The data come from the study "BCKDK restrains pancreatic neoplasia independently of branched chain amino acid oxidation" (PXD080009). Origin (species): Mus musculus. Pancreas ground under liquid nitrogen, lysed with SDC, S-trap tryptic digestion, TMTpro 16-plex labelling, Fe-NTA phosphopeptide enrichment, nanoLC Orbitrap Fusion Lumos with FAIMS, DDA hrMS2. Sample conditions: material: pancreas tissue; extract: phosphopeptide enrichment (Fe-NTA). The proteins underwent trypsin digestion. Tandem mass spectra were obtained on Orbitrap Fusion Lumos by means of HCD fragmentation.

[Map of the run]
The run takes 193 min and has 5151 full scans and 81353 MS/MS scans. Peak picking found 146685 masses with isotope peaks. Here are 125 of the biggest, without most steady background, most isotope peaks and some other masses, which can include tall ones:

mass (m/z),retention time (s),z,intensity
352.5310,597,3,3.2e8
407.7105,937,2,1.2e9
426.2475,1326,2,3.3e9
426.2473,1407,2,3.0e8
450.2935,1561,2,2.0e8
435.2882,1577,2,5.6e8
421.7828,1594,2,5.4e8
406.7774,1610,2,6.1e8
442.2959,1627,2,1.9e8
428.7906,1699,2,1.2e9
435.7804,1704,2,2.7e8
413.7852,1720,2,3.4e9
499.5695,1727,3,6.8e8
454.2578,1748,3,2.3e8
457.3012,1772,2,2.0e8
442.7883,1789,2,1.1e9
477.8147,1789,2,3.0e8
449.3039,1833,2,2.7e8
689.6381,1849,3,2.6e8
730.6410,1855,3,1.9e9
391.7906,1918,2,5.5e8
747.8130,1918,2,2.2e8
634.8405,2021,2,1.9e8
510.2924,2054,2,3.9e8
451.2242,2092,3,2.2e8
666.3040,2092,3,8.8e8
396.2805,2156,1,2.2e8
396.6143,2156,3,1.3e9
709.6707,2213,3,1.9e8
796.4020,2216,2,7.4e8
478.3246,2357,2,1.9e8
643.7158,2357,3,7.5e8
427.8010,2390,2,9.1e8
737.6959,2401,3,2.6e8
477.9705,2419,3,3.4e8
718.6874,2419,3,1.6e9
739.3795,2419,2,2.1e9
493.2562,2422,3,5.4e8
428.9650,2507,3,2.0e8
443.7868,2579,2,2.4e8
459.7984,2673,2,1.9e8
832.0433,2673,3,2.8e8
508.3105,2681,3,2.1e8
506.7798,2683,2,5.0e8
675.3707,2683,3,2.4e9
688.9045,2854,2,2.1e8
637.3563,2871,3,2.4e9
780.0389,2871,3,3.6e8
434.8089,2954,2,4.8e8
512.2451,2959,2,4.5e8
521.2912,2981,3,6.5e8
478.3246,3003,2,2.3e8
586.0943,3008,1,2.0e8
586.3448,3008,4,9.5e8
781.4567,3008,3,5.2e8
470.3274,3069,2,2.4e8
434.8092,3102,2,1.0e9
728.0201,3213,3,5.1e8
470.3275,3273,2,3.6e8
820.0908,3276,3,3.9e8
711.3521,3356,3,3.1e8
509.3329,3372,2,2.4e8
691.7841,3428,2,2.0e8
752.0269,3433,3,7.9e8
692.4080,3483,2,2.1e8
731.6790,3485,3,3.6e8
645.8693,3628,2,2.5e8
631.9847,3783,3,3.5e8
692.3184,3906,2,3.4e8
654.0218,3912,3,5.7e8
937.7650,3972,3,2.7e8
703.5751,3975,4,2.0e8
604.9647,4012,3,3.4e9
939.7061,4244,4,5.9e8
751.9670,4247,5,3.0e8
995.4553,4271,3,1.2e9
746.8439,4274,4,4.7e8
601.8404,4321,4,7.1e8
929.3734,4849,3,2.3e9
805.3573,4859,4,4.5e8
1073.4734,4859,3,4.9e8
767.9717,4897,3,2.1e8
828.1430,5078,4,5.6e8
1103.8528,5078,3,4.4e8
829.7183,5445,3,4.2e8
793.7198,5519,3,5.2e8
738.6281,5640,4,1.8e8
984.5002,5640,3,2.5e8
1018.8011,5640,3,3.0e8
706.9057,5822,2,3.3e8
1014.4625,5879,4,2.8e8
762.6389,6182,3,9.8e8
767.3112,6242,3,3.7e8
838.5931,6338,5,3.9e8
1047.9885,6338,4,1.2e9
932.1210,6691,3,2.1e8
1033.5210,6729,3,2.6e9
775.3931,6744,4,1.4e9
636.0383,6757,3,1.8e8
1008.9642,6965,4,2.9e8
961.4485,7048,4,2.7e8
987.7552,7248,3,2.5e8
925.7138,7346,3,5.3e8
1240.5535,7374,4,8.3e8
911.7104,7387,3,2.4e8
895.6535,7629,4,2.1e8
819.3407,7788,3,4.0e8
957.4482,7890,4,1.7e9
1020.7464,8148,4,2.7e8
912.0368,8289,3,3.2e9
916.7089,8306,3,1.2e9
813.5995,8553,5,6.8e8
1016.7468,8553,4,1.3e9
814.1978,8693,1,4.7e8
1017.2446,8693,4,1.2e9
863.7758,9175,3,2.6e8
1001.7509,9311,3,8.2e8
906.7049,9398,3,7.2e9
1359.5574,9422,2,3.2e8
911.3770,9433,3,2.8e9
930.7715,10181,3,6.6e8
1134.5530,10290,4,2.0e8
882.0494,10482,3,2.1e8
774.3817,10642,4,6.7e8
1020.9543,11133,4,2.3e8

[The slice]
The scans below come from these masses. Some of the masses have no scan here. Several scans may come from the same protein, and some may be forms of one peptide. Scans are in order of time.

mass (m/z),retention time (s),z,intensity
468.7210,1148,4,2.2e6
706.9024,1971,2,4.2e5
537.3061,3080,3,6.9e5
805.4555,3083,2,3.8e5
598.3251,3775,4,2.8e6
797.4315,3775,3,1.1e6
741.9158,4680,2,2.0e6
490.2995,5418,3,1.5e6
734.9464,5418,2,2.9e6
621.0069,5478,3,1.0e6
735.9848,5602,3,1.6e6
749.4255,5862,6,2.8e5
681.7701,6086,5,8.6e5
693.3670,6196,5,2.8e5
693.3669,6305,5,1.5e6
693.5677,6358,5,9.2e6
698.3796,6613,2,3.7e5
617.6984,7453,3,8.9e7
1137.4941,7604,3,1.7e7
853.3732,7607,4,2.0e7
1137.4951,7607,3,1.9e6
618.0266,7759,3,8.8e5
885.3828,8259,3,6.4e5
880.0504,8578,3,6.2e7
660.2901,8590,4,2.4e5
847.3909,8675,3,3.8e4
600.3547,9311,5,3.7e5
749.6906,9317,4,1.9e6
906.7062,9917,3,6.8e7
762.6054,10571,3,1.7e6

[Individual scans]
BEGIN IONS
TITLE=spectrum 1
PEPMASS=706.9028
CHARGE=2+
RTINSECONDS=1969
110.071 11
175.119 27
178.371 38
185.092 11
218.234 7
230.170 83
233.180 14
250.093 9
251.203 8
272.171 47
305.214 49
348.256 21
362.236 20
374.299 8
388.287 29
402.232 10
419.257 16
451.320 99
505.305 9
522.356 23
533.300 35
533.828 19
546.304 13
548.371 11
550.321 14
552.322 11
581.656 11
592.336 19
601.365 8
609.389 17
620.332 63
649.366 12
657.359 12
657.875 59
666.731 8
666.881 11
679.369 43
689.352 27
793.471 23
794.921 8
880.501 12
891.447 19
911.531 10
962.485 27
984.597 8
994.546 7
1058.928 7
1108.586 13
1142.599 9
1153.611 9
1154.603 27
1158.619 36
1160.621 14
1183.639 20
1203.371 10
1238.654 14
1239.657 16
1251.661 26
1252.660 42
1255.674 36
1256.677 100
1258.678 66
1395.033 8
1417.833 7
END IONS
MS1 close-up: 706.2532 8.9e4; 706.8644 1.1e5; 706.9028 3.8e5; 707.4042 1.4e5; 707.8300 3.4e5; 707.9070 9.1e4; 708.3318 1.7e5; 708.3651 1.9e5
Peptide call: [TMTpro]-GGNSSPSAK[TMTpro]
Conf.: almost certain
Also possible: none
Fragment matches:
m/z 305.21: whole tag
m/z 362.24: b1
m/z 419.26: b2
m/z 451.32: y1
m/z 505.31: a3
m/z 522.36: y2
m/z 533.30: b3
m/z 592.34: a4
m/z 609.39: y3
m/z 620.33: b4
m/z 689.35: b5-H2O
m/z 793.47: y5
m/z 880.50: y6
m/z 891.45: b7
m/z 962.49: b8
m/z 994.55: y7

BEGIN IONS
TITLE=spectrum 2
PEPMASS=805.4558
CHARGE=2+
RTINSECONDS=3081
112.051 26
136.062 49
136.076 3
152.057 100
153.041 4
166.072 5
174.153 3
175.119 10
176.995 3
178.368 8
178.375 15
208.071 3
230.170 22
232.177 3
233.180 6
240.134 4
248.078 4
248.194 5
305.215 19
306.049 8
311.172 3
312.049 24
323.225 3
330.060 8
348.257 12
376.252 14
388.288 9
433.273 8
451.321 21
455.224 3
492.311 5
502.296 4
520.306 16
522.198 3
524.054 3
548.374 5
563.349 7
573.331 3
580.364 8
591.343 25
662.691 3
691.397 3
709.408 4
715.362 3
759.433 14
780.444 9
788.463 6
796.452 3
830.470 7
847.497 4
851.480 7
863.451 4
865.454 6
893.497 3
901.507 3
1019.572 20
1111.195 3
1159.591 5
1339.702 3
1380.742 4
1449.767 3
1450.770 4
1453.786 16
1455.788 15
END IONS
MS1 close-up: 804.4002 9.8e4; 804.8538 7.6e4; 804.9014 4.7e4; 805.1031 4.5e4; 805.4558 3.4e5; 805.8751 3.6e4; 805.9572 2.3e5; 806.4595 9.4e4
Peptide call: [TMTpro]-AGSAPAAAEEK[TMTpro]
Conf.: almost certain
Also possible: none
Fragment matches:
m/z 240.13: int(APA)
m/z 305.22: whole tag
m/z 311.17: int(APAA)
m/z 348.26: a1
m/z 376.25: b1
m/z 433.27: b2
m/z 451.32: y1
m/z 492.31: a3
m/z 502.30: b3-H2O
m/z 520.31: b3
m/z 563.35: a4
m/z 573.33: b4-H2O
m/z 580.36: y2
m/z 591.34: b4
m/z 691.40: y3-H2O
m/z 709.41: y3
m/z 759.43: b6
m/z 780.44: y4
m/z 796.45: parent-H2O^2
m/z 830.47: b7
m/z 851.48: y5
m/z 901.51: b8
m/z 1019.57: y7
m/z 1159.59: b10

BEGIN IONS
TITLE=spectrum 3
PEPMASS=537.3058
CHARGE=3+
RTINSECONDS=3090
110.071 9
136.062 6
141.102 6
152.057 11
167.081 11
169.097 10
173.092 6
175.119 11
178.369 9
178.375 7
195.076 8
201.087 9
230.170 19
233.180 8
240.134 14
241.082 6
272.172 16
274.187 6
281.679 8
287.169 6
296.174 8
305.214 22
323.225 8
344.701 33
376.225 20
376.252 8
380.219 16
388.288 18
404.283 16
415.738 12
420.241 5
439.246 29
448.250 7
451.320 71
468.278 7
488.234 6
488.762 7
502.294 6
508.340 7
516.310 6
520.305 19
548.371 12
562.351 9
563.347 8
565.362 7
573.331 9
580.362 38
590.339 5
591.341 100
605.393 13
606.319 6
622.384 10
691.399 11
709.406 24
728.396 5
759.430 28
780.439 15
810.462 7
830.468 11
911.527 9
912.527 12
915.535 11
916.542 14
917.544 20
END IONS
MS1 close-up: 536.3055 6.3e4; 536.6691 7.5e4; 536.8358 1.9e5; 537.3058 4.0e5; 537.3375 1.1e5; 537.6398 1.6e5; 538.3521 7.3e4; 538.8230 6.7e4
Same neutral mass as scan 2, in a different charge state and at about the same time. Recurring here: that scan's b3, b4, b6, b7, y1, y2, y3 and y4.
Peptide call: [TMTpro]-AGSAPAAAEEK[TMTpro]
Conf.: almost certain
Also possible: none
Fragment matches:
m/z 141.10: int(AP-CO)
m/z 169.10: int(AP)
m/z 173.09: int(AE-CO)
m/z 201.09: int(AE)
m/z 240.13: int(APA)
m/z 281.68: y2-H2O^2
m/z 305.21: whole tag
m/z 376.25: b1
m/z 451.32: y1
m/z 502.29: b3-H2O
m/z 520.31: b3
m/z 562.35: y2-H2O
m/z 563.35: a4
m/z 573.33: b4-H2O
m/z 580.36: y2
m/z 591.34: b4
m/z 691.40: y3-H2O
m/z 709.41: y3
m/z 759.43: b6
m/z 780.44: y4
m/z 830.47: b7

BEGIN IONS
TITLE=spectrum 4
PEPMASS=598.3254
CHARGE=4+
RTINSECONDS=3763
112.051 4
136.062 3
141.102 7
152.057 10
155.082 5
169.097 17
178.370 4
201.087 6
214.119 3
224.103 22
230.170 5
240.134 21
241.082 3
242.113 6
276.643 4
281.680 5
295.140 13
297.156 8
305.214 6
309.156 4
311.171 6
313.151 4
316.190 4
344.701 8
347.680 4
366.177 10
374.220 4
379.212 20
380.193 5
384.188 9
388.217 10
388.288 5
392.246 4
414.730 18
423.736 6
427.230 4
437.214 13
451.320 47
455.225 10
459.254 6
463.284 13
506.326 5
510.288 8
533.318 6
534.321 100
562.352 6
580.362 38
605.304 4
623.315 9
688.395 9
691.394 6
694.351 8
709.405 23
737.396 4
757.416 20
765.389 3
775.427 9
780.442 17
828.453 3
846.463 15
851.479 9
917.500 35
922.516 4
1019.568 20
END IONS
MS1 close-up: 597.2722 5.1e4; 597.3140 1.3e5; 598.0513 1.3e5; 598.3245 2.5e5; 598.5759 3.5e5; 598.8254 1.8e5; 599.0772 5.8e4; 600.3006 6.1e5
Relative to scan 2, this peptide measures about 780.38 Da heavier. Recurring here: that scan's y1, y2, y3, y4, y5 and y7.
Peptide call: [TMTpro]-SAAPGSAAPAAGSAPAAAEEK[TMTpro]
Conf.: almost certain
Also possible: none
Fragment matches:
m/z 141.10: int(AP-CO)
m/z 155.08: int(PG)
m/z 169.10: int(AP)
m/z 201.09: int(AE)
m/z 214.12: int(AAA)
m/z 224.10: int(PGS-H2O)
m/z 240.13: int(AAP)
m/z 242.11: int(PGS)
m/z 281.68: y2-H2O^2
m/z 297.16: int(AAPG)
m/z 305.21: whole tag
m/z 311.17: int(AAPA)
m/z 313.15: int(APGS)
m/z 384.19: int(PGSAA)
m/z 392.25: b1
m/z 451.32: y1
m/z 455.23: int(PAAGSA)
m/z 463.28: b2
m/z 506.33: a3
m/z 510.29: y7^2
m/z 534.32: b3
m/z 562.35: y2-H2O
m/z 580.36: y2
m/z 688.40: b5
m/z 691.39: y3-H2O
m/z 709.41: y3
m/z 737.40: y13^2
m/z 757.42: b6-H2O
m/z 775.43: b6
m/z 780.44: y4
m/z 828.45: b7-H2O
m/z 846.46: b7
m/z 851.48: y5
m/z 917.50: b8
m/z 922.52: y6
m/z 1019.57: y7

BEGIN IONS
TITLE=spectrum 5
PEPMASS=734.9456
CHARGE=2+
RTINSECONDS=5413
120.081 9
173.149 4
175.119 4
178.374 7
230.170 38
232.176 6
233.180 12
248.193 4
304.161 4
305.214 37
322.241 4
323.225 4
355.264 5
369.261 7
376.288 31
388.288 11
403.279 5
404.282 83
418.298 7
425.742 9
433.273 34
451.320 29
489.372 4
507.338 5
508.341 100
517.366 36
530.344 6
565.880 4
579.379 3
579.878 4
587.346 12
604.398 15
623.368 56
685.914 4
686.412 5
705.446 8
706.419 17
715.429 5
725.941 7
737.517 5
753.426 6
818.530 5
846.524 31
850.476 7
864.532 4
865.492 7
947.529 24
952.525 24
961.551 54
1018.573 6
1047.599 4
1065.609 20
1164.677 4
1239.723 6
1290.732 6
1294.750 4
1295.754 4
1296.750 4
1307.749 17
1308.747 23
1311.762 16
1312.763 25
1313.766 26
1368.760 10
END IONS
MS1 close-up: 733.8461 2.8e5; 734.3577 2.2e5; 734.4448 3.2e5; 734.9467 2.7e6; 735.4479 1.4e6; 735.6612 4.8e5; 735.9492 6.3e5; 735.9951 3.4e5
Peptide call: [TMTpro]-VISELN[Deamidated]GK[TMTpro]
Conf.: almost certain
Also possible: none
Fragment matches:
m/z 305.21: whole tag
m/z 376.29: a1
m/z 404.28: b1
m/z 451.32: y1
m/z 489.37: a2
m/z 508.34: y2
m/z 517.37: b2
m/z 604.40: b3
m/z 623.37: y3
m/z 715.43: b4-H2O
m/z 725.94: parent-H2O^2
m/z 818.53: a5
m/z 846.52: b5
m/z 865.49: y5
m/z 952.53: y6
m/z 961.55: b6
m/z 1018.57: b7
m/z 1047.60: y7-H2O
m/z 1065.61: y7

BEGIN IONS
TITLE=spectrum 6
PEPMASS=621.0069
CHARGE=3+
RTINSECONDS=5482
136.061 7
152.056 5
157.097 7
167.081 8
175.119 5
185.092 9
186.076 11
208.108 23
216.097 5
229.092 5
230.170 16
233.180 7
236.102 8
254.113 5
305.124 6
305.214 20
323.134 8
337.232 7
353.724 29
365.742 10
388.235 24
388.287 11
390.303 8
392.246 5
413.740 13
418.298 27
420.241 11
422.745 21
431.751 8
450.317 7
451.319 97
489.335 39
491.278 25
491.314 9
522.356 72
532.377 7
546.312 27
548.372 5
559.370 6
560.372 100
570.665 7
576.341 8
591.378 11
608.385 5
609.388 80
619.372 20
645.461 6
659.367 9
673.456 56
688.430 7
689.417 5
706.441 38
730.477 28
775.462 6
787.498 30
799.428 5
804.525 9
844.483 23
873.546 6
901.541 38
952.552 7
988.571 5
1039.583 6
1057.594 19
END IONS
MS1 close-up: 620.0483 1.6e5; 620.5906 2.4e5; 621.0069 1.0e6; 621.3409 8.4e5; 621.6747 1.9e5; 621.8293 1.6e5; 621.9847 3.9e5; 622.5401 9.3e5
Compared with scan 1, the neutral mass is about 448.21 Da heavier. Recurring here: that scan's y1, y2 and y3.
Peptide call: [TMTpro]-LAALGGNSS[Phospho]PSAK[TMTpro]
Conf.: almost certain
Also possible: none
Fragment matches:
m/z 157.10: int(PS-CO)
m/z 167.08: int(PS-H2O)
m/z 185.09: int(PS)
m/z 229.09: int(GGN)
m/z 305.21: whole tag
m/z 353.72: y4^2
m/z 388.24: y5-H3PO4^2
m/z 390.30: a1
m/z 418.30: b1
m/z 431.75: y6-H3PO4^2
m/z 451.32: y1
m/z 489.34: b2
m/z 522.36: y2
m/z 532.38: a3
m/z 560.37: b3
m/z 591.38: y3-H2O
m/z 609.39: y3
m/z 645.46: a4
m/z 673.46: b4
m/z 688.43: y4-H2O
m/z 689.42: y4-NH3
m/z 706.44: y4
m/z 730.48: b5
m/z 775.46: y5-H3PO4
m/z 787.50: b6
m/z 873.55: a7
m/z 901.54: b7
m/z 988.57: b8
m/z 1057.59: b9-H3PO4

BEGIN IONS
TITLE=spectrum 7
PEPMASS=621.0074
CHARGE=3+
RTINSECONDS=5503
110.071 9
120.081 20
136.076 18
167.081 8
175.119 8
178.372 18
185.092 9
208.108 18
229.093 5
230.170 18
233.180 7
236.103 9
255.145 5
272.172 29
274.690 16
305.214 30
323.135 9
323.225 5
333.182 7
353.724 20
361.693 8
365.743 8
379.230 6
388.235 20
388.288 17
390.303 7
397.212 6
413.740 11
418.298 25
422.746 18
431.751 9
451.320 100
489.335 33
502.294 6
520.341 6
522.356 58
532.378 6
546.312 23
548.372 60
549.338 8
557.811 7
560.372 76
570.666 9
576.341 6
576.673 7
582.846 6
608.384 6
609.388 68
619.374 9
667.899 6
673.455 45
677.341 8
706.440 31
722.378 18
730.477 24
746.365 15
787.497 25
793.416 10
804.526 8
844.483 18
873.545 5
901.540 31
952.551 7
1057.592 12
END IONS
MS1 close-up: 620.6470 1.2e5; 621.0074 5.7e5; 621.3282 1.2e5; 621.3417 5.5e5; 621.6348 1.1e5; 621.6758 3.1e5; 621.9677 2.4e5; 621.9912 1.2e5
The same precursor as scan 6 and at about the same time. Recurring here: scan 6's b5, b6, b7, y1, y2, y3, y4 and y4^2.
Peptide call: [TMTpro]-LAALGGNSS[Phospho]PSAK[TMTpro]
Conf.: highly likely
Also possible: [TMTpro]-LAALGGNS[Phospho]SPSAK[TMTpro] (less likely)
Too few site-determining ions to place the modification firmly.
Fragment matches, taking the likeliest candidate:
m/z 167.08: int(PS-H2O)
m/z 185.09: int(PS)
m/z 229.09: int(GGN)
m/z 305.21: whole tag
m/z 353.72: y4^2
m/z 388.24: y5-H3PO4^2
m/z 390.30: a1
m/z 418.30: b1
m/z 431.75: y6-H3PO4^2
m/z 451.32: y1
m/z 489.34: b2
m/z 522.36: y2
m/z 532.38: a3
m/z 560.37: b3
m/z 609.39: y3
m/z 673.46: b4
m/z 706.44: y4
m/z 730.48: b5
m/z 787.50: b6
m/z 873.55: a7
m/z 901.54: b7
m/z 1057.59: b9-H3PO4

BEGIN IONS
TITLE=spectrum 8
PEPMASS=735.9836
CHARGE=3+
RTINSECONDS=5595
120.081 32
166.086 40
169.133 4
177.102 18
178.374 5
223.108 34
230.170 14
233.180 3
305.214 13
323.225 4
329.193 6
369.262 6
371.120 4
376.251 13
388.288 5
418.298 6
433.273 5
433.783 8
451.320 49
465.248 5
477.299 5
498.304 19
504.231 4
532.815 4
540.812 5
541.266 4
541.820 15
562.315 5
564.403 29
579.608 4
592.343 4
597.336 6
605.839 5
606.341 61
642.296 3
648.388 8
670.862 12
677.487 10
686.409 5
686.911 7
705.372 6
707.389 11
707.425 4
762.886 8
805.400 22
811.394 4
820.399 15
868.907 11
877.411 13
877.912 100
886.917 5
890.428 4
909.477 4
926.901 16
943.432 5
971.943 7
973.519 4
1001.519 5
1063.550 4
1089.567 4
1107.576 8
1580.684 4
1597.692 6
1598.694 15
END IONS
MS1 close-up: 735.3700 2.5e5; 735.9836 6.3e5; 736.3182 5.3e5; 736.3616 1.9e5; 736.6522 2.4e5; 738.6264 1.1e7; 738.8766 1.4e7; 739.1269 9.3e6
Peptide call: [TMTpro]-K[TMTpro]EESEES[Phospho]DDDMGF
Conf.: highly likely
Also possible: none
Fragment matches:
m/z 120.08: immonium F
m/z 166.09: y1
m/z 223.11: y2
m/z 305.21: whole tag
m/z 369.26: b1^2
m/z 433.78: b2^2
m/z 498.30: b3^2
m/z 532.82: b4-H2O^2
m/z 541.82: b4^2
m/z 597.34: b5-H2O^2
m/z 606.34: b5^2
m/z 670.86: b6^2
m/z 705.37: b7-H3PO4^2
m/z 762.89: b8-H3PO4^2
m/z 820.40: b9-H3PO4^2
m/z 877.91: b10-H3PO4^2
m/z 926.90: b10^2
m/z 943.43: b11-H3PO4^2
m/z 971.94: b12-H3PO4^2

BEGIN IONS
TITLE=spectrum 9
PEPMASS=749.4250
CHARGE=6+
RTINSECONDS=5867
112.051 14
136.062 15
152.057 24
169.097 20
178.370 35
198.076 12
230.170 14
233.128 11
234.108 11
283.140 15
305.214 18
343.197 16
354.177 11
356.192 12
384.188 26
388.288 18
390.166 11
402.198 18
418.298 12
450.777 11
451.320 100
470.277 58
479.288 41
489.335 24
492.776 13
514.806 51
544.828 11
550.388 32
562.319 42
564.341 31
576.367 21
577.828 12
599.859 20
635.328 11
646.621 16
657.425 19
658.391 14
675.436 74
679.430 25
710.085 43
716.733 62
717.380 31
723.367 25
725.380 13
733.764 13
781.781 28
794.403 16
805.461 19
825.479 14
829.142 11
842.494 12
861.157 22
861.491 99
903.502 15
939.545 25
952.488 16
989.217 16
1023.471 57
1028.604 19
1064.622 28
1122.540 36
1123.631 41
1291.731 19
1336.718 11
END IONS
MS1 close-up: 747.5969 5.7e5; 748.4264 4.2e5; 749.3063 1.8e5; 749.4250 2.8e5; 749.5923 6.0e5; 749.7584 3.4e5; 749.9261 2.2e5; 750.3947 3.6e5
Peptide call: [TMTpro]-LASVPAGGAVAVSAAPGSAAPAAGSAPAAAEEK[TMTpro]K[TMTpro]DEK[TMTpro]
Conf.: highly likely
Also possible: none
Fragment matches:
m/z 283.14: int(PAGG)
m/z 305.21: whole tag
m/z 354.18: int(PAGGA)
m/z 384.19: int(PGSAA)
m/z 418.30: b1
m/z 451.32: y1
m/z 489.34: b2
m/z 576.37: b3
m/z 657.43: b4-H2O
m/z 675.44: b4
m/z 710.09: y11^3
m/z 733.76: y12^3
m/z 781.78: y14^3
m/z 805.46: y15^3
m/z 829.14: y16^3
m/z 861.49: y17^3
m/z 989.22: y22^3
m/z 1028.60: b9
m/z 1064.62: y11^2
m/z 1291.73: y17^2
Probable co-eluting peptide: [TMTpro]-MDATANDVPSPYEVK[TMTpro], charge 3, m/z 749.06; its peaks: y2 550.39, y3 679.43, b4 723.37, b5 794.40, y4 842.49, y5 939.55, b7 1023.47, b8 1122.54, y7 1123.63

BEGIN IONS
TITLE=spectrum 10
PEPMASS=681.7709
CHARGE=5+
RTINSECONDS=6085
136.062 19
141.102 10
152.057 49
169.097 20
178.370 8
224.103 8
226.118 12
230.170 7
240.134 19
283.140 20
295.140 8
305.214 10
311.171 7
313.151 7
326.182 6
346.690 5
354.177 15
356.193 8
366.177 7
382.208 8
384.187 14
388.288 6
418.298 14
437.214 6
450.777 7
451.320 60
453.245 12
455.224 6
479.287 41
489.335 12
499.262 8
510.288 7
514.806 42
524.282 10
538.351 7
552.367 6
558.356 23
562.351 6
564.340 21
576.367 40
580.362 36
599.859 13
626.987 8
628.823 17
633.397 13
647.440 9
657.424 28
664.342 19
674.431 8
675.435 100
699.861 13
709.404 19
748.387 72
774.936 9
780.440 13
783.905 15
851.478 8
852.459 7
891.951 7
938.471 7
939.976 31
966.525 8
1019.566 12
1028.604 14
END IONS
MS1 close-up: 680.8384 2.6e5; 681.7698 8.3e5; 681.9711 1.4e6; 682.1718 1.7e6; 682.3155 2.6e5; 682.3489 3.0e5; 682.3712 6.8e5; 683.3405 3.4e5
Peptide call: no reliable match

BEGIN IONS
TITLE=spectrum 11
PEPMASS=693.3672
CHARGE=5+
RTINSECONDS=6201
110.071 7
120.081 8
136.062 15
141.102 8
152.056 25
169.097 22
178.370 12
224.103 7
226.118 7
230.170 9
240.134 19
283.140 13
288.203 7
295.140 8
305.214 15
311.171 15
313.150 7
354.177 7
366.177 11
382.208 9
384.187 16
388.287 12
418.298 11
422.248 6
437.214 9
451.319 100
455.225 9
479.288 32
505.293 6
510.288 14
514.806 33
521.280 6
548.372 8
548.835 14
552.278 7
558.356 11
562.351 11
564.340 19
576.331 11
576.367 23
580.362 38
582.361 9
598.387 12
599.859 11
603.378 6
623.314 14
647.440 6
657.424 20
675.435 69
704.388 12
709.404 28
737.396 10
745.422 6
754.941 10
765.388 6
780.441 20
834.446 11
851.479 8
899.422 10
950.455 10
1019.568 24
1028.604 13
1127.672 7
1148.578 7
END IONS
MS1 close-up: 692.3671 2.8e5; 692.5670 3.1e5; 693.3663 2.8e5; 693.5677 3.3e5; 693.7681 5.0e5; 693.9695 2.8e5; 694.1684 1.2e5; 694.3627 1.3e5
Compared with scan 9, this peptide measures about 1028.71 Da lighter. Shared peaks include that scan's b1, b3, b4, b9 and y1.
Peptide call: [TMTpro]-LASVPAGGAVAVS[Phospho]AAPGSAAPAAGSAPAAAEEK[TMTpro]
Conf.: more likely than not
Also possible: [TMTpro]-LASVPAGGAVAVSAAPGS[Phospho]AAPAAGSAPAAAEEK[TMTpro] (less likely)
Too few site-determining ions to place the modification firmly.
Fragment matches, taking the likeliest candidate:
m/z 141.10: int(PA-CO)
m/z 169.10: int(PA)
m/z 226.12: int(PAG)
m/z 240.13: int(AAP)
m/z 283.14: int(PAGG)
m/z 305.21: whole tag
m/z 311.17: int(AAPA)
m/z 313.15: int(APGS)
m/z 354.18: int(PAGGA)
m/z 382.21: y4-NH3^2
m/z 384.19: int(PGSAA)
m/z 418.30: b1
m/z 451.32: y1
m/z 455.23: int(PAAGSA)
m/z 510.29: y7^2
m/z 548.37: a3
m/z 558.36: b3-H2O
m/z 562.35: y2-H2O
m/z 576.37: b3
m/z 580.36: y2
m/z 647.44: a4
m/z 657.42: b4-H2O
m/z 675.44: b4
m/z 709.40: y3
m/z 737.40: y13^2
m/z 780.44: y4
m/z 834.45: y5-NH3
m/z 851.48: y5
m/z 1019.57: y7
m/z 1028.60: b9
m/z 1127.67: b10

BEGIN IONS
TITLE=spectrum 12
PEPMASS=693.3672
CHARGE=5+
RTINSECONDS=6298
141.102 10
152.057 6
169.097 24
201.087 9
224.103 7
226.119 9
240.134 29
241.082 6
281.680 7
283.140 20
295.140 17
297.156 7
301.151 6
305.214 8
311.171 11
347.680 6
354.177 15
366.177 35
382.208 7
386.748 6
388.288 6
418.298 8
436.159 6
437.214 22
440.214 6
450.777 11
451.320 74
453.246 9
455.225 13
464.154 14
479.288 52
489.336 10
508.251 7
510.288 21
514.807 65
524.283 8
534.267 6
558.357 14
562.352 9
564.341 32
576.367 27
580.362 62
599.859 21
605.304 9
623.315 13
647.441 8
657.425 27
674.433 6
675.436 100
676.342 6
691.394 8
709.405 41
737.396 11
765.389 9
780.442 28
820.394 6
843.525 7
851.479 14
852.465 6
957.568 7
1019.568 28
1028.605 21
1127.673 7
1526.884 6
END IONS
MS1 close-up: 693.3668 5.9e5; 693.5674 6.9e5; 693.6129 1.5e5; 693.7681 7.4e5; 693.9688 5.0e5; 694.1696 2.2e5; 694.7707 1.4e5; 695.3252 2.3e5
Relative to scan 9, the neutral mass is about 1028.71 Da lighter. Recurring here: scan 9's b1, b2, b3, b4, b9 and y1.
Peptide call: [TMTpro]-LASVPAGGAVAVSAAPGS[Phospho]AAPAAGSAPAAAEEK[TMTpro]
Conf.: more likely than not
Also possible: [TMTpro]-LASVPAGGAVAVS[Phospho]AAPGSAAPAAGSAPAAAEEK[TMTpro] (less likely); [TMTpro]-LASVPAGGAVAVSAAPGSAAPAAGS[Phospho]APAAAEEK[TMTpro] (less likely)
Too few site-determining ions to place the modification firmly.
Fragment matches, taking the likeliest candidate:
m/z 141.10: int(PA-CO)
m/z 169.10: int(PA)
m/z 201.09: int(AE)
m/z 226.12: int(PAG)
m/z 240.13: int(AAP)
m/z 281.68: y2-H2O^2
m/z 283.14: int(PAGG)
m/z 297.16: int(AAPG)
m/z 305.21: whole tag
m/z 311.17: int(AAPA)
m/z 354.18: int(PAGGA)
m/z 382.21: y4-NH3^2
m/z 418.30: b1
m/z 440.21: int(PAAAE)
m/z 451.32: y1
m/z 453.25: y6-NH3^2
m/z 455.23: int(PAAGSA)
m/z 464.15: int(PGS[Phospho]AA)
m/z 489.34: b2
m/z 510.29: y7^2
m/z 558.36: b3-H2O
m/z 562.35: y2-H2O
m/z 576.37: b3
m/z 580.36: y2
m/z 647.44: a4
m/z 657.43: b4-H2O
m/z 675.44: b4
m/z 691.39: y3-H2O
m/z 709.41: y3
m/z 737.40: y13^2
m/z 780.44: y4
m/z 843.53: b6
m/z 851.48: y5
m/z 957.57: b8
m/z 1019.57: y7
m/z 1028.61: b9
m/z 1127.67: b10
m/z 1526.88: b15

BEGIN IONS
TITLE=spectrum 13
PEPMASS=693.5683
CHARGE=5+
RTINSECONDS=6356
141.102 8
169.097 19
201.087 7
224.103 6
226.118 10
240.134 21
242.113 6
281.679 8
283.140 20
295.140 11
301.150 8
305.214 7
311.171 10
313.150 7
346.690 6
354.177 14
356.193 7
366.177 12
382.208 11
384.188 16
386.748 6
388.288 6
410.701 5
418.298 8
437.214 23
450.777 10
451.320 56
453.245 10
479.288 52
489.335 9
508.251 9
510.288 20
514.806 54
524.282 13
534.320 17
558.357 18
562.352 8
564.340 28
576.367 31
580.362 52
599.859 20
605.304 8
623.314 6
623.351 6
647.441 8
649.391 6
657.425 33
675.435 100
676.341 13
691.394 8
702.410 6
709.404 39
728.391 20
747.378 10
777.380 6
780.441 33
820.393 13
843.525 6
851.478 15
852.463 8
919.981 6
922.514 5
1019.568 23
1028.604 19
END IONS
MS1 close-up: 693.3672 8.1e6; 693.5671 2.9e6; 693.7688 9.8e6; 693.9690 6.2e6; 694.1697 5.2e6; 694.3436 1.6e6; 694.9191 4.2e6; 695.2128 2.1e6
Peptide call: [TMTpro]-LASVPAGGAVAVSAAPGSAAPAAGS[Phospho]APAAAEEK[TMTpro] via the M+1 peak
Conf.: highly likely
Also possible: none
Fragment matches:
m/z 141.10: int(PA-CO)
m/z 169.10: int(PA)
m/z 201.09: int(AE)
m/z 224.10: int(PGS-H2O)
m/z 226.12: int(PAG)
m/z 240.13: int(AAP)
m/z 242.11: int(PGS)
m/z 281.68: y2-H2O^2
m/z 283.14: int(PAGG)
m/z 305.21: whole tag
m/z 311.17: int(AAPA)
m/z 313.15: int(APGS)
m/z 346.69: y3-NH3^2
m/z 354.18: int(PAGGA)
m/z 382.21: y4-NH3^2
m/z 384.19: int(PGSAA)
m/z 418.30: b1
m/z 451.32: y1
m/z 453.25: y6-NH3^2
m/z 489.34: b2
m/z 510.29: y7^2
m/z 558.36: b3-H2O
m/z 562.35: y2-H2O
m/z 576.37: b3
m/z 580.36: y2
m/z 647.44: a4
m/z 657.43: b4-H2O
m/z 675.44: b4
m/z 691.39: y3-H2O
m/z 709.40: y3
m/z 728.39: y13-H3PO4^2
m/z 777.38: y13^2
m/z 780.44: y4
m/z 843.53: b6
m/z 851.48: y5
m/z 919.98: y18-H3PO4^2
m/z 922.51: y6
m/z 1019.57: y7
m/z 1028.60: b9

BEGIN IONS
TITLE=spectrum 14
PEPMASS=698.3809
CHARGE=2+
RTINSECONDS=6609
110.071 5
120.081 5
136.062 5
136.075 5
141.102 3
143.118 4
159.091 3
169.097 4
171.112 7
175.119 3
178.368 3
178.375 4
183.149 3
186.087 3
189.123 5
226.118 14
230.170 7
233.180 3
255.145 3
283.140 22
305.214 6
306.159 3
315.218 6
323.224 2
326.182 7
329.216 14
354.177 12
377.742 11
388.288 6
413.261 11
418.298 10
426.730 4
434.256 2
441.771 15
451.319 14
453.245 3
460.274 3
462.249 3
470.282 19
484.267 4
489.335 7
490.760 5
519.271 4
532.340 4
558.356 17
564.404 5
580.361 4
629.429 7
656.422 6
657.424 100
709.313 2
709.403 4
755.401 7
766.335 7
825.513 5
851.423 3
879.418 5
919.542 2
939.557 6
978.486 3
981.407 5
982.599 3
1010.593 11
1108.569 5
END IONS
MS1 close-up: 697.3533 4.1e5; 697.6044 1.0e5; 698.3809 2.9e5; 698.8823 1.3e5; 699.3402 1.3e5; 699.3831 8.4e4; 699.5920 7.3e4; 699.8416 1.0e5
Peptide call: [TMTpro]-LAS[Phospho]VPAGGAVAV
Conf.: almost certain
Also possible: none
Fragment matches:
m/z 171.11: y2-H2O
m/z 186.09: int(AGG)
m/z 189.12: y2
m/z 226.12: int(PAG)
m/z 283.14: int(PAGG)
m/z 305.21: whole tag
m/z 354.18: int(PAGGA)
m/z 418.30: b1
m/z 453.25: int(PAGGAV)
m/z 489.34: b2
m/z 558.36: b3-H3PO4
m/z 657.42: b4-H3PO4
m/z 755.40: b4
m/z 825.51: b6-H3PO4
m/z 939.56: b8-H3PO4
m/z 1010.59: b9-H3PO4
m/z 1108.57: b9

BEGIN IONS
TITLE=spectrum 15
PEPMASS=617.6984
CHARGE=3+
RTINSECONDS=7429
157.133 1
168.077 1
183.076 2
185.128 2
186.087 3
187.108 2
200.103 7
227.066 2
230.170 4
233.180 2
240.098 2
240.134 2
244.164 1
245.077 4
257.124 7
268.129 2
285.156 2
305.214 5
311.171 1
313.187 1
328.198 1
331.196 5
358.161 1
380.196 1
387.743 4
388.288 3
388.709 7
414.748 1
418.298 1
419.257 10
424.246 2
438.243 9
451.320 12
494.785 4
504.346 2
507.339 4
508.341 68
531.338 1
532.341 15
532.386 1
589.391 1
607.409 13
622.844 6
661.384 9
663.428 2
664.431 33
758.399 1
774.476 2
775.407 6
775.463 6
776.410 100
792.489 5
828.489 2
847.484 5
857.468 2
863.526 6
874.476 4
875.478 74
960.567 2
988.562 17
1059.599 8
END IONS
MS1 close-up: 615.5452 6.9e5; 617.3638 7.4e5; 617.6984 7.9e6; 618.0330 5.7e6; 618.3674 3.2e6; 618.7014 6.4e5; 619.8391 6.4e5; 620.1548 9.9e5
Peptide call: [TMTpro]-NIEDVIAQGVGK[TMTpro]
Conf.: almost certain
Also possible: none
Fragment matches:
m/z 157.13: int(IA-CO)
m/z 185.13: int(IA)
m/z 186.09: int(QG)
m/z 200.10: int(AQ)
m/z 227.07: int(ED-H2O)
m/z 245.08: int(ED)
m/z 257.12: int(AQG)
m/z 285.16: int(QGV)
m/z 305.21: whole tag
m/z 313.19: int(IAQ)
m/z 358.16: int(IED)
m/z 419.26: b1
m/z 451.32: y1
m/z 504.35: a2
m/z 508.34: y2
m/z 532.34: b2
m/z 607.41: y3
m/z 661.38: b3
m/z 664.43: y4
m/z 758.40: b4-H2O
m/z 775.46: y5-NH3
m/z 776.41: b4
m/z 792.49: y5
m/z 847.48: a5
m/z 857.47: b5-H2O
m/z 863.53: y6
m/z 875.48: b5
m/z 960.57: a6
m/z 988.56: b6
m/z 1059.60: b7

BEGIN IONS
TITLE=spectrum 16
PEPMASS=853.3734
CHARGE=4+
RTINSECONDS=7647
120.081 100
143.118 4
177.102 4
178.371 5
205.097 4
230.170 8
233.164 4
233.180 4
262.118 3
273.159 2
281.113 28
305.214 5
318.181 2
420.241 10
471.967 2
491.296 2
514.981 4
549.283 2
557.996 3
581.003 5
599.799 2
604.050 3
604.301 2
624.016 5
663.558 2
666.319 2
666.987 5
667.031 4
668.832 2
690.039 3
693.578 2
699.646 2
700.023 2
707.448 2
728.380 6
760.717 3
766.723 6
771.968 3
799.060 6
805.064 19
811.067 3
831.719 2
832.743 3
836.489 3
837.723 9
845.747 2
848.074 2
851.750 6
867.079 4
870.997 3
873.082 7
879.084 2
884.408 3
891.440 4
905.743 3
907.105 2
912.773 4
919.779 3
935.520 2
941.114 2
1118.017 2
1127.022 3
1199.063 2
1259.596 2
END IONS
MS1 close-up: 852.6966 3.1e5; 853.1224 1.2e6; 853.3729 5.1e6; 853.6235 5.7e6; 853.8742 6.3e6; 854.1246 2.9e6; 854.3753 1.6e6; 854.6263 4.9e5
Peptide call: [TMTpro]-DEK[TMTpro]K[TMTpro]EES[Phospho]EES[Phospho]DDDM[Oxidation]GFGLFD
Conf.: highly likely
Also possible: none
Fragment matches:
m/z 120.08: immonium F
m/z 177.10: int(GF-CO)
m/z 205.10: int(GF)
m/z 262.12: int(GFG)
m/z 281.11: y2
m/z 305.21: whole tag
m/z 318.18: int(FGL)
m/z 420.24: b1
m/z 471.97: b4^3
m/z 491.30: b3^2
m/z 514.98: b5^3
m/z 549.28: b2
m/z 558.00: b6^3
m/z 707.45: b4^2
m/z 771.97: b5^2
m/z 836.49: b6^2
m/z 871.00: b7-H3PO4^2
m/z 935.52: b8-H3PO4^2

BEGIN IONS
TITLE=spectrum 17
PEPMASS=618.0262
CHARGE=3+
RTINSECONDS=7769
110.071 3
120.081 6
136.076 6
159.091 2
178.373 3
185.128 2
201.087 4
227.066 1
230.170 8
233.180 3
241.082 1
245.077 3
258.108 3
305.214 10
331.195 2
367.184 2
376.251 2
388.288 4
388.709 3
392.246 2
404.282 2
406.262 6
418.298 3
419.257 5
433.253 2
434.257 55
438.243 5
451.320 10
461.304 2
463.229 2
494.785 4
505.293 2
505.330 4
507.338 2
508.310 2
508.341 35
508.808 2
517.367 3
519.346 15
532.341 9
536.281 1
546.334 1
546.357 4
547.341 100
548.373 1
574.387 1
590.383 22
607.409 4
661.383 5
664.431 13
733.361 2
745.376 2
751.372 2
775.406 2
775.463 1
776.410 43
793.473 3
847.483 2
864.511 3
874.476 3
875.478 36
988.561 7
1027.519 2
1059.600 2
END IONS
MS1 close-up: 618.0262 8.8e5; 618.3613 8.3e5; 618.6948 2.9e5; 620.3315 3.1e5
Against scan 15, this peptide measures about 0.98 Da heavier. The peaks in common include scan 15's b4, b5, b6, b7, y1, y2, y3 and y4. Shifted by that mass: scan 15's y5 to 793.47, y6 to 864.51.
Peptide call: [TMTpro]-NIEDVIAQ[Deamidated]GVGK[TMTpro]
Conf.: almost certain
Also possible: none
Fragment matches:
m/z 258.11: int(AQ[Deamidated]G)
m/z 305.21: whole tag
m/z 419.26: b1
m/z 451.32: y1
m/z 508.34: y2
m/z 532.34: b2
m/z 590.38: y3-NH3
m/z 607.41: y3
m/z 661.38: b3
m/z 664.43: y4
m/z 776.41: b4
m/z 793.47: y5
m/z 847.48: y6-NH3
m/z 864.51: y6
m/z 875.48: b5
m/z 988.56: b6
m/z 1059.60: b7

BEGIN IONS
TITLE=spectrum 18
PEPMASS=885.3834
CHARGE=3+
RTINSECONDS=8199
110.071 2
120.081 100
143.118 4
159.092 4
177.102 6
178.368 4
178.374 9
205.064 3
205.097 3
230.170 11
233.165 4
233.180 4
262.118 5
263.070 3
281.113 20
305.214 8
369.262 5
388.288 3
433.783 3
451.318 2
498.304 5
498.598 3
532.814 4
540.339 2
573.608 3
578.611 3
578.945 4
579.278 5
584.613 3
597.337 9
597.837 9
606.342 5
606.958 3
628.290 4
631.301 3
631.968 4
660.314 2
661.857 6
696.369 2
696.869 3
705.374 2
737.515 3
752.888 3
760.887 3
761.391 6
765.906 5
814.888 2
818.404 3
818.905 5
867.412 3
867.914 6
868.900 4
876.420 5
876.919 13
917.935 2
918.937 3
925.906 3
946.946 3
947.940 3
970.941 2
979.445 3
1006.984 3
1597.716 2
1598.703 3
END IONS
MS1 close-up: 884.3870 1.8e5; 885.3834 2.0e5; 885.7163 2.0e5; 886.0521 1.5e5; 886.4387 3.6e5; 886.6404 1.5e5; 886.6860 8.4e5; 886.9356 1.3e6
Compared with scan 8, this peptide measures about 448.20 Da heavier. Recurring here: scan 8's b1^2, b2^2 and b3^2.
Peptide call: [TMTpro]-K[TMTpro]EES[Phospho]EESDDDM[Oxidation]GFGLFD
Conf.: almost certain
Also possible: none
Fragment matches:
m/z 120.08: immonium F
m/z 177.10: int(GF-CO)
m/z 205.06: int(M[Oxidation]G)
m/z 205.10: int(GF)
m/z 262.12: int(GFG)
m/z 263.07: int(DM[Oxidation])
m/z 281.11: y2
m/z 305.21: whole tag
m/z 369.26: b1^2
m/z 433.78: b2^2
m/z 498.30: b3^2
m/z 532.81: b4-H3PO4^2
m/z 597.34: b5-H3PO4^2
m/z 597.84: b5-H3PO4^2 13C
m/z 661.86: b6-H3PO4^2
m/z 705.37: b7-H3PO4^2
m/z 737.52: b1

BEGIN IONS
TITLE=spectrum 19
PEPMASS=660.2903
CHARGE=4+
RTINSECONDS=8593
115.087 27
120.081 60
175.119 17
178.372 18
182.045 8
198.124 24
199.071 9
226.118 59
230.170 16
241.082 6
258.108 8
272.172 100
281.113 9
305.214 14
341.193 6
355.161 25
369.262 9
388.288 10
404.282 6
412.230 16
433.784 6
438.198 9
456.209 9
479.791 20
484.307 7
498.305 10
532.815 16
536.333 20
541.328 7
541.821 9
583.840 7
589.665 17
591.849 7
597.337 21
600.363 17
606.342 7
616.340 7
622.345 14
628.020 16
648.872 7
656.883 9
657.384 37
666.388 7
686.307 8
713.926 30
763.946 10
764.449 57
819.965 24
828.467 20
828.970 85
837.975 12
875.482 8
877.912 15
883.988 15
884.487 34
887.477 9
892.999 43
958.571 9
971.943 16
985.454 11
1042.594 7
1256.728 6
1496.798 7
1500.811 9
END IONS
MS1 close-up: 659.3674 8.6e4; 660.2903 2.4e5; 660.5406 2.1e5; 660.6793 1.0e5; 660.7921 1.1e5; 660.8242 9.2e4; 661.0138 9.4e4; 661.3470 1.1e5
Relative to scan 18, the neutral mass is about 16.00 Da lighter. The peaks in common include scan 18's b1^2, b2^2, b3^2 and y2.
Peptide call: [TMTpro]-K[TMTpro]EES[Phospho]EESDDDMGFGLFD
Conf.: about even
Also possible: [TMTpro]-K[TMTpro]EESEES[Phospho]DDDMGFGLFD (less likely)
Too few site-determining ions to place the modification firmly.
Fragment matches, taking the likeliest candidate:
m/z 120.08: immonium F
m/z 281.11: y2
m/z 305.21: whole tag
m/z 369.26: b1^2
m/z 433.78: b2^2
m/z 498.31: b3^2
m/z 532.82: b4-H3PO4^2
m/z 597.34: b5-H3PO4^2
m/z 877.91: b10-H3PO4^2
m/z 971.94: b12-H3PO4^2

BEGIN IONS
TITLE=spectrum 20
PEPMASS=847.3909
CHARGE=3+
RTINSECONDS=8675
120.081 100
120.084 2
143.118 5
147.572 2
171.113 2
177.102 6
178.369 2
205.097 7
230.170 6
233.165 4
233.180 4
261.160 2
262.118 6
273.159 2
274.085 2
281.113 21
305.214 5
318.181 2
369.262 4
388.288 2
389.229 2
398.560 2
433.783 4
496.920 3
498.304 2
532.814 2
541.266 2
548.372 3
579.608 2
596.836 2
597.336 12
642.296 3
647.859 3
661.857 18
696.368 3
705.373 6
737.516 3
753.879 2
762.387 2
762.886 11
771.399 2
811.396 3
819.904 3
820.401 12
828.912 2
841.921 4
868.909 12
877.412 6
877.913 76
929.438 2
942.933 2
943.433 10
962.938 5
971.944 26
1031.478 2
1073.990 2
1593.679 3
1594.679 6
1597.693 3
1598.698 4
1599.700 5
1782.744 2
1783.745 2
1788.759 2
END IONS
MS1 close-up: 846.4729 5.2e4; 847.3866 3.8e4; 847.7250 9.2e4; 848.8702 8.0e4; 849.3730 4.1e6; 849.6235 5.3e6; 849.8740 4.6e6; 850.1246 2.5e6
Against scan 18, the neutral mass is about 113.98 Da lighter. Recurring here: scan 18's b1, b1^2, b2^2, b3^2 and y2.
Peptide call: [TMTpro]-K[TMTpro]EES[Dehydrated]EESDDDMGFGLFD
Conf.: highly likely
Also possible: none
Fragment matches:
m/z 120.08: immonium F
m/z 143.12: int(GL-CO)
m/z 171.11: int(GL)
m/z 177.10: int(GF-CO)
m/z 205.10: int(GF)
m/z 233.17: int(LF-CO)
m/z 261.16: int(LF)
m/z 262.12: int(GFG)
m/z 281.11: y2
m/z 305.21: whole tag
m/z 318.18: int(FGL)
m/z 369.26: b1^2
m/z 433.78: b2^2
m/z 498.30: b3^2
m/z 532.81: b4^2
m/z 597.34: b5^2
m/z 661.86: b6^2
m/z 696.37: b7-H2O^2
m/z 705.37: b7^2
m/z 737.52: b1
m/z 753.88: b8-H2O^2
m/z 762.89: b8^2
m/z 811.40: b9-H2O^2
m/z 820.40: b9^2
m/z 868.91: b10-H2O^2
m/z 877.91: b10^2
m/z 943.43: b11^2
m/z 962.94: b12-H2O^2
m/z 971.94: b12^2
m/z 1073.99: b14^2

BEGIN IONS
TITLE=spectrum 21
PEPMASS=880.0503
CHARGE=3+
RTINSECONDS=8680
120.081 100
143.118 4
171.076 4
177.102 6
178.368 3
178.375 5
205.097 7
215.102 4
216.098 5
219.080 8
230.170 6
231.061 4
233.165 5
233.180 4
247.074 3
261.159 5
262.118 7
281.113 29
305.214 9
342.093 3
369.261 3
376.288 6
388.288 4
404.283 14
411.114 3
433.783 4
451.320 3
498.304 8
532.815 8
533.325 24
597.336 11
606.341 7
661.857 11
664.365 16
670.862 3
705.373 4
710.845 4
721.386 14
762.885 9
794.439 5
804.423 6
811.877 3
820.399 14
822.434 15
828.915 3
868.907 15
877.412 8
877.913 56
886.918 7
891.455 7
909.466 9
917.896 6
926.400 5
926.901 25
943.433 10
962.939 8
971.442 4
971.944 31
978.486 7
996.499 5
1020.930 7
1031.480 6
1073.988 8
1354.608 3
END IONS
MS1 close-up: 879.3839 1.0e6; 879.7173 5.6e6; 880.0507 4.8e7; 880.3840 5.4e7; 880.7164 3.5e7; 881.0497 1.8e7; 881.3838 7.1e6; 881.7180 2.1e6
Against scan 18, the neutral mass is about 16.00 Da lighter. The peaks in common include scan 18's b1^2, b2^2, b3^2 and y2.
Peptide call: [TMTpro]-K[TMTpro]EES[Phospho]EESDDDMGFGLFD
Conf.: almost certain
Also possible: none
Fragment matches:
m/z 120.08: immonium F
m/z 177.10: int(GF-CO)
m/z 205.10: int(GF)
m/z 219.08: int(DM-CO)
m/z 231.06: int(DD)
m/z 233.17: int(LF-CO)
m/z 247.07: int(DM)
m/z 261.16: int(LF)
m/z 262.12: int(GFG)
m/z 281.11: y2
m/z 305.21: whole tag
m/z 369.26: b1^2
m/z 433.78: b2^2
m/z 498.30: b3^2
m/z 532.82: b4-H3PO4^2
m/z 597.34: b5-H3PO4^2
m/z 661.86: b6-H3PO4^2
m/z 705.37: b7-H3PO4^2
m/z 710.85: b6^2
m/z 762.89: b8-H3PO4^2
m/z 811.88: b8^2
m/z 820.40: b9-H3PO4^2
m/z 877.91: b10-H3PO4^2
m/z 917.90: b10-H2O^2
m/z 926.90: b10^2
m/z 943.43: b11-H3PO4^2
m/z 971.94: b12-H3PO4^2
m/z 1020.93: b12^2
m/z 1073.99: b14-H3PO4^2

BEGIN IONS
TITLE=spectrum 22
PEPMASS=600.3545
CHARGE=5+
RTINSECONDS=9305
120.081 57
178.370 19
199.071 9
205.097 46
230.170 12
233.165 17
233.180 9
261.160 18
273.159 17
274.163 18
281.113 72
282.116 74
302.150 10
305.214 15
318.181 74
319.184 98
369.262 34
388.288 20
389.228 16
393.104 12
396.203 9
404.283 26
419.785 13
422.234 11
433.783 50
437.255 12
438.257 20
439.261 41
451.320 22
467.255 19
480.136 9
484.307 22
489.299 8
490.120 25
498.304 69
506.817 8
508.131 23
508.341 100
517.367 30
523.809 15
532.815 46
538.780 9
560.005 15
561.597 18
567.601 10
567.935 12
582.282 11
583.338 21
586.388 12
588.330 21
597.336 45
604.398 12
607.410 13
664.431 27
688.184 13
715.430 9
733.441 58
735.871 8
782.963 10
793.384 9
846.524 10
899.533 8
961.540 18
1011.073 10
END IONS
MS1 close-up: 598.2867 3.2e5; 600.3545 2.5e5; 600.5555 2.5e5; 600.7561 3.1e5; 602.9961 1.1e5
Peptide call: [TMTpro]-VISELN[Deamidated]GK[TMTpro]NIEDVIAQGVGK[TMTpro] via the M+1 peak
Conf.: about even
Also possible: [TMTpro]-VISELNGK[TMTpro]N[Deamidated]IEDVIAQGVGK[TMTpro] via the M+1 peak (less likely)
Fragment matches, taking the likeliest candidate:
m/z 305.21: whole tag
m/z 404.28: b1
m/z 451.32: y1
m/z 508.34: y2
m/z 517.37: b2
m/z 586.39: b3-H2O
m/z 604.40: b3
m/z 607.41: y3
m/z 664.43: y4
m/z 715.43: b4-H2O
m/z 733.44: b4
m/z 782.96: b9^2
m/z 846.52: b5
m/z 1011.07: b13^2

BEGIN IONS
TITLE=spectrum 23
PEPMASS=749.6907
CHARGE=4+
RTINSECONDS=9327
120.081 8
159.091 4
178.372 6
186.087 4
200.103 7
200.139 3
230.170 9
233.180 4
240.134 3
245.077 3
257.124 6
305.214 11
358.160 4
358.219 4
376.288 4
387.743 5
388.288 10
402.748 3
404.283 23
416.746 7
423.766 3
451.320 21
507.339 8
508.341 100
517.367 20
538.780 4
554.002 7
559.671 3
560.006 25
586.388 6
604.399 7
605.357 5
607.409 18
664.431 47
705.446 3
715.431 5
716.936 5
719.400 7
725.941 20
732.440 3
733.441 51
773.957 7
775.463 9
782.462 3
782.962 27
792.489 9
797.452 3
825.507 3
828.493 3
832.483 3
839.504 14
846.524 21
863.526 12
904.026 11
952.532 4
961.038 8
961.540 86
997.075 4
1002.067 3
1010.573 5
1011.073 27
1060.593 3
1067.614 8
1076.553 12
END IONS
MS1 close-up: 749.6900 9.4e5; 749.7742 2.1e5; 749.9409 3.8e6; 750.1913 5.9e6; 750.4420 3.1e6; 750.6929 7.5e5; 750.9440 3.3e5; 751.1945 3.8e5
Compared with scan 15, this peptide measures about 1144.66 Da heavier. The peaks in common include that scan's y1, y2, y3, y4, y5 and y6.
Peptide call: [TMTpro]-VISELNGK[TMTpro]NIEDVIAQGVGK[TMTpro]
Conf.: highly likely
Also possible: none
Fragment matches:
m/z 186.09: int(QG)
m/z 200.10: int(AQ)
m/z 245.08: int(ED)
m/z 257.12: int(AQG)
m/z 305.21: whole tag
m/z 358.16: int(IED)
m/z 376.29: a1
m/z 404.28: b1
m/z 451.32: y1
m/z 508.34: y2
m/z 517.37: b2
m/z 586.39: b3-H2O
m/z 604.40: b3
m/z 607.41: y3
m/z 664.43: y4
m/z 705.45: a4
m/z 715.43: b4-H2O
m/z 716.94: b8-NH3^2
m/z 733.44: b4
m/z 773.96: b9-NH3^2
m/z 775.46: y5-NH3
m/z 792.49: y5
m/z 846.52: b5
m/z 863.53: y6
m/z 952.53: b12-NH3^2
m/z 1002.07: b13-NH3^2
m/z 1010.57: b13^2

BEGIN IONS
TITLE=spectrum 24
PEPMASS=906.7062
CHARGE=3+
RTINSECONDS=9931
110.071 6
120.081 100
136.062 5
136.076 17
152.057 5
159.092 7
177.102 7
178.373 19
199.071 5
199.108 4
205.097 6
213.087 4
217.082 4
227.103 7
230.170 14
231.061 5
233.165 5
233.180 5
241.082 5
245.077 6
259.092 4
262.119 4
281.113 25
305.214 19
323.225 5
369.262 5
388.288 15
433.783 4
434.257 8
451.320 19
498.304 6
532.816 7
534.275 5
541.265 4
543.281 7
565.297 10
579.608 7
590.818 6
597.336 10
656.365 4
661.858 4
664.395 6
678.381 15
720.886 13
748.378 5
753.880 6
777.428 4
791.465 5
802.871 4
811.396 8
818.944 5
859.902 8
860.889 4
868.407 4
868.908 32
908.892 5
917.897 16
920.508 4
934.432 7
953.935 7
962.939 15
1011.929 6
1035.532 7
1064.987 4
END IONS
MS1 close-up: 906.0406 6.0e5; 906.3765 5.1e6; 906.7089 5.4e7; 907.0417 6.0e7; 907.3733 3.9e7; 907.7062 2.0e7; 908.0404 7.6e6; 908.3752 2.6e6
Relative to scan 21, the neutral mass is about 79.97 Da heavier. Shared peaks include that scan's b1^2, b2^2, b3^2 and y2.
Peptide call: [TMTpro]-K[TMTpro]EES[Phospho]EES[Phospho]DDDMGFGLFD
Conf.: almost certain
Also possible: none
Fragment matches:
m/z 120.08: immonium F
m/z 262.12: int(GFG)
m/z 281.11: y2
m/z 305.21: whole tag
m/z 369.26: b1^2
m/z 433.78: b2^2
m/z 498.30: b3^2
m/z 532.82: b4-H3PO4^2
m/z 597.34: b5-H3PO4^2
m/z 661.86: b6-H3PO4^2
m/z 802.87: b8-H3PO4^2
m/z 917.90: b10-H3PO4^2
m/z 1011.93: b12-H3PO4^2

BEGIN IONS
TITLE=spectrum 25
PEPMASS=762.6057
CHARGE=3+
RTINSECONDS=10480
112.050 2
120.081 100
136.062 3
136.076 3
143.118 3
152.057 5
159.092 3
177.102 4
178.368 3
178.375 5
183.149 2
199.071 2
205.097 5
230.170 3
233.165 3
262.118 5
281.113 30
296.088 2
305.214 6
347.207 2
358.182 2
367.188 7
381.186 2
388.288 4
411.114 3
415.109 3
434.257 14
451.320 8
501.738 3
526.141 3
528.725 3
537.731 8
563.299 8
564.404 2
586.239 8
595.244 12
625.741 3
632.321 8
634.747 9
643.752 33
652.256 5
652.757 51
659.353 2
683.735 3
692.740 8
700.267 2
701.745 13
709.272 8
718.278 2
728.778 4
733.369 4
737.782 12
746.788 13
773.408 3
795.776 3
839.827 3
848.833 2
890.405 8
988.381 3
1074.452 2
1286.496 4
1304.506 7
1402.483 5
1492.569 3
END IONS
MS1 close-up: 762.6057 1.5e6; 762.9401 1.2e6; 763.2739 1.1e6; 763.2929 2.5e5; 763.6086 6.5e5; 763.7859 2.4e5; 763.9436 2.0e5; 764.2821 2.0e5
Peptide call: [TMTpro]-EES[Phospho]EES[Phospho]DDDMGFGLFD
Conf.: highly likely
Also possible: none
Fragment matches:
m/z 120.08: immonium F
m/z 262.12: int(GFG)
m/z 281.11: y2
m/z 305.21: whole tag
m/z 434.26: b1
m/z 563.30: b2
m/z 632.32: b3-H3PO4
m/z 890.41: b5-H3PO4
m/z 988.38: b5
m/z 1402.48: b9-H3PO4

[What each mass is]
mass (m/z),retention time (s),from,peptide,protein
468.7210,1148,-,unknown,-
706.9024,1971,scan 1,[TMTpro]-GGNSSPSAK[TMTpro],Rplp2
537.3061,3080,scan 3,[TMTpro]-AGSAPAAAEEK[TMTpro],Rplp2
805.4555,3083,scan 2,[TMTpro]-AGSAPAAAEEK[TMTpro],Rplp2
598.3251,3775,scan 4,[TMTpro]-SAAPGSAAPAAGSAPAAAEEK[TMTpro],Rplp2
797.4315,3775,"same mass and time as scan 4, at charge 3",[TMTpro]-SAAPGSAAPAAGSAPAAAEEK[TMTpro],Rplp2
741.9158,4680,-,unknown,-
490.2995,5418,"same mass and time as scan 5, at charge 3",[TMTpro]-VISELN[Deamidated]GK[TMTpro],Rplp2
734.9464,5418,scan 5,[TMTpro]-VISELN[Deamidated]GK[TMTpro],Rplp2
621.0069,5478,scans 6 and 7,[TMTpro]-LAALGGNSS[Phospho]PSAK[TMTpro],Rplp2
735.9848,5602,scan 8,[TMTpro]-K[TMTpro]EESEES[Phospho]DDDMGF,Rplp2
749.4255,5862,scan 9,[TMTpro]-LASVPAGGAVAVSAAPGSAAPAAGSAPAAAEEK[TMTpro]K[TMTpro]DEK[TMTpro],Rplp2
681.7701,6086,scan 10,unknown,-
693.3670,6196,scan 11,[TMTpro]-LASVPAGGAVAVS[Phospho]AAPGSAAPAAGSAPAAAEEK[TMTpro] (site uncertain),Rplp2
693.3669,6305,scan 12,[TMTpro]-LASVPAGGAVAVSAAPGS[Phospho]AAPAAGSAPAAAEEK[TMTpro] (site uncertain),Rplp2
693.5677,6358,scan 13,[TMTpro]-LASVPAGGAVAVSAAPGSAAPAAGS[Phospho]APAAAEEK[TMTpro] via the M+1 peak,Rplp2
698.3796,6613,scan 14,[TMTpro]-LAS[Phospho]VPAGGAVAV,Rplp2
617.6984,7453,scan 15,[TMTpro]-NIEDVIAQGVGK[TMTpro],Rplp2
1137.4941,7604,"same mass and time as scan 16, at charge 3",[TMTpro]-DEK[TMTpro]K[TMTpro]EES[Phospho]EES[Phospho]DDDM[Oxidation]GFGLFD,Rplp2
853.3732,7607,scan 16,[TMTpro]-DEK[TMTpro]K[TMTpro]EES[Phospho]EES[Phospho]DDDM[Oxidation]GFGLFD,Rplp2
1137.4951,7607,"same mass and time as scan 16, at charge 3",[TMTpro]-DEK[TMTpro]K[TMTpro]EES[Phospho]EES[Phospho]DDDM[Oxidation]GFGLFD,Rplp2
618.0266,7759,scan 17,[TMTpro]-NIEDVIAQ[Deamidated]GVGK[TMTpro],Rplp2
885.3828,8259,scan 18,[TMTpro]-K[TMTpro]EES[Phospho]EESDDDM[Oxidation]GFGLFD,Rplp2
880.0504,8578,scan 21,[TMTpro]-K[TMTpro]EES[Phospho]EESDDDMGFGLFD,Rplp2
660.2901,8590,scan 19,[TMTpro]-K[TMTpro]EES[Phospho]EESDDDMGFGLFD (site uncertain),Rplp2
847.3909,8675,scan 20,[TMTpro]-K[TMTpro]EES[Dehydrated]EESDDDMGFGLFD,Rplp2
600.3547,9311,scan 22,[TMTpro]-VISELN[Deamidated]GK[TMTpro]NIEDVIAQGVGK[TMTpro] via the M+1 peak (uncertain),Rplp2
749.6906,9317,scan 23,[TMTpro]-VISELNGK[TMTpro]NIEDVIAQGVGK[TMTpro],Rplp2
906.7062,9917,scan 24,[TMTpro]-K[TMTpro]EES[Phospho]EES[Phospho]DDDMGFGLFD,Rplp2
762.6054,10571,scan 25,[TMTpro]-EES[Phospho]EES[Phospho]DDDMGFGLFD,Rplp2

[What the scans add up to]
- Scans 1, 2, 3, 4, 5, 6, 7, 8, 9, 11, 12, 13, 14, 15, 16, 17, 18, 19, 20, 21, 22, 23, 24 and 25: 14 peptides of Large ribosomal subunit protein P2 (Rplp2, P99027). These scans cover residues 9-21 and 42-115 of its 115 residues.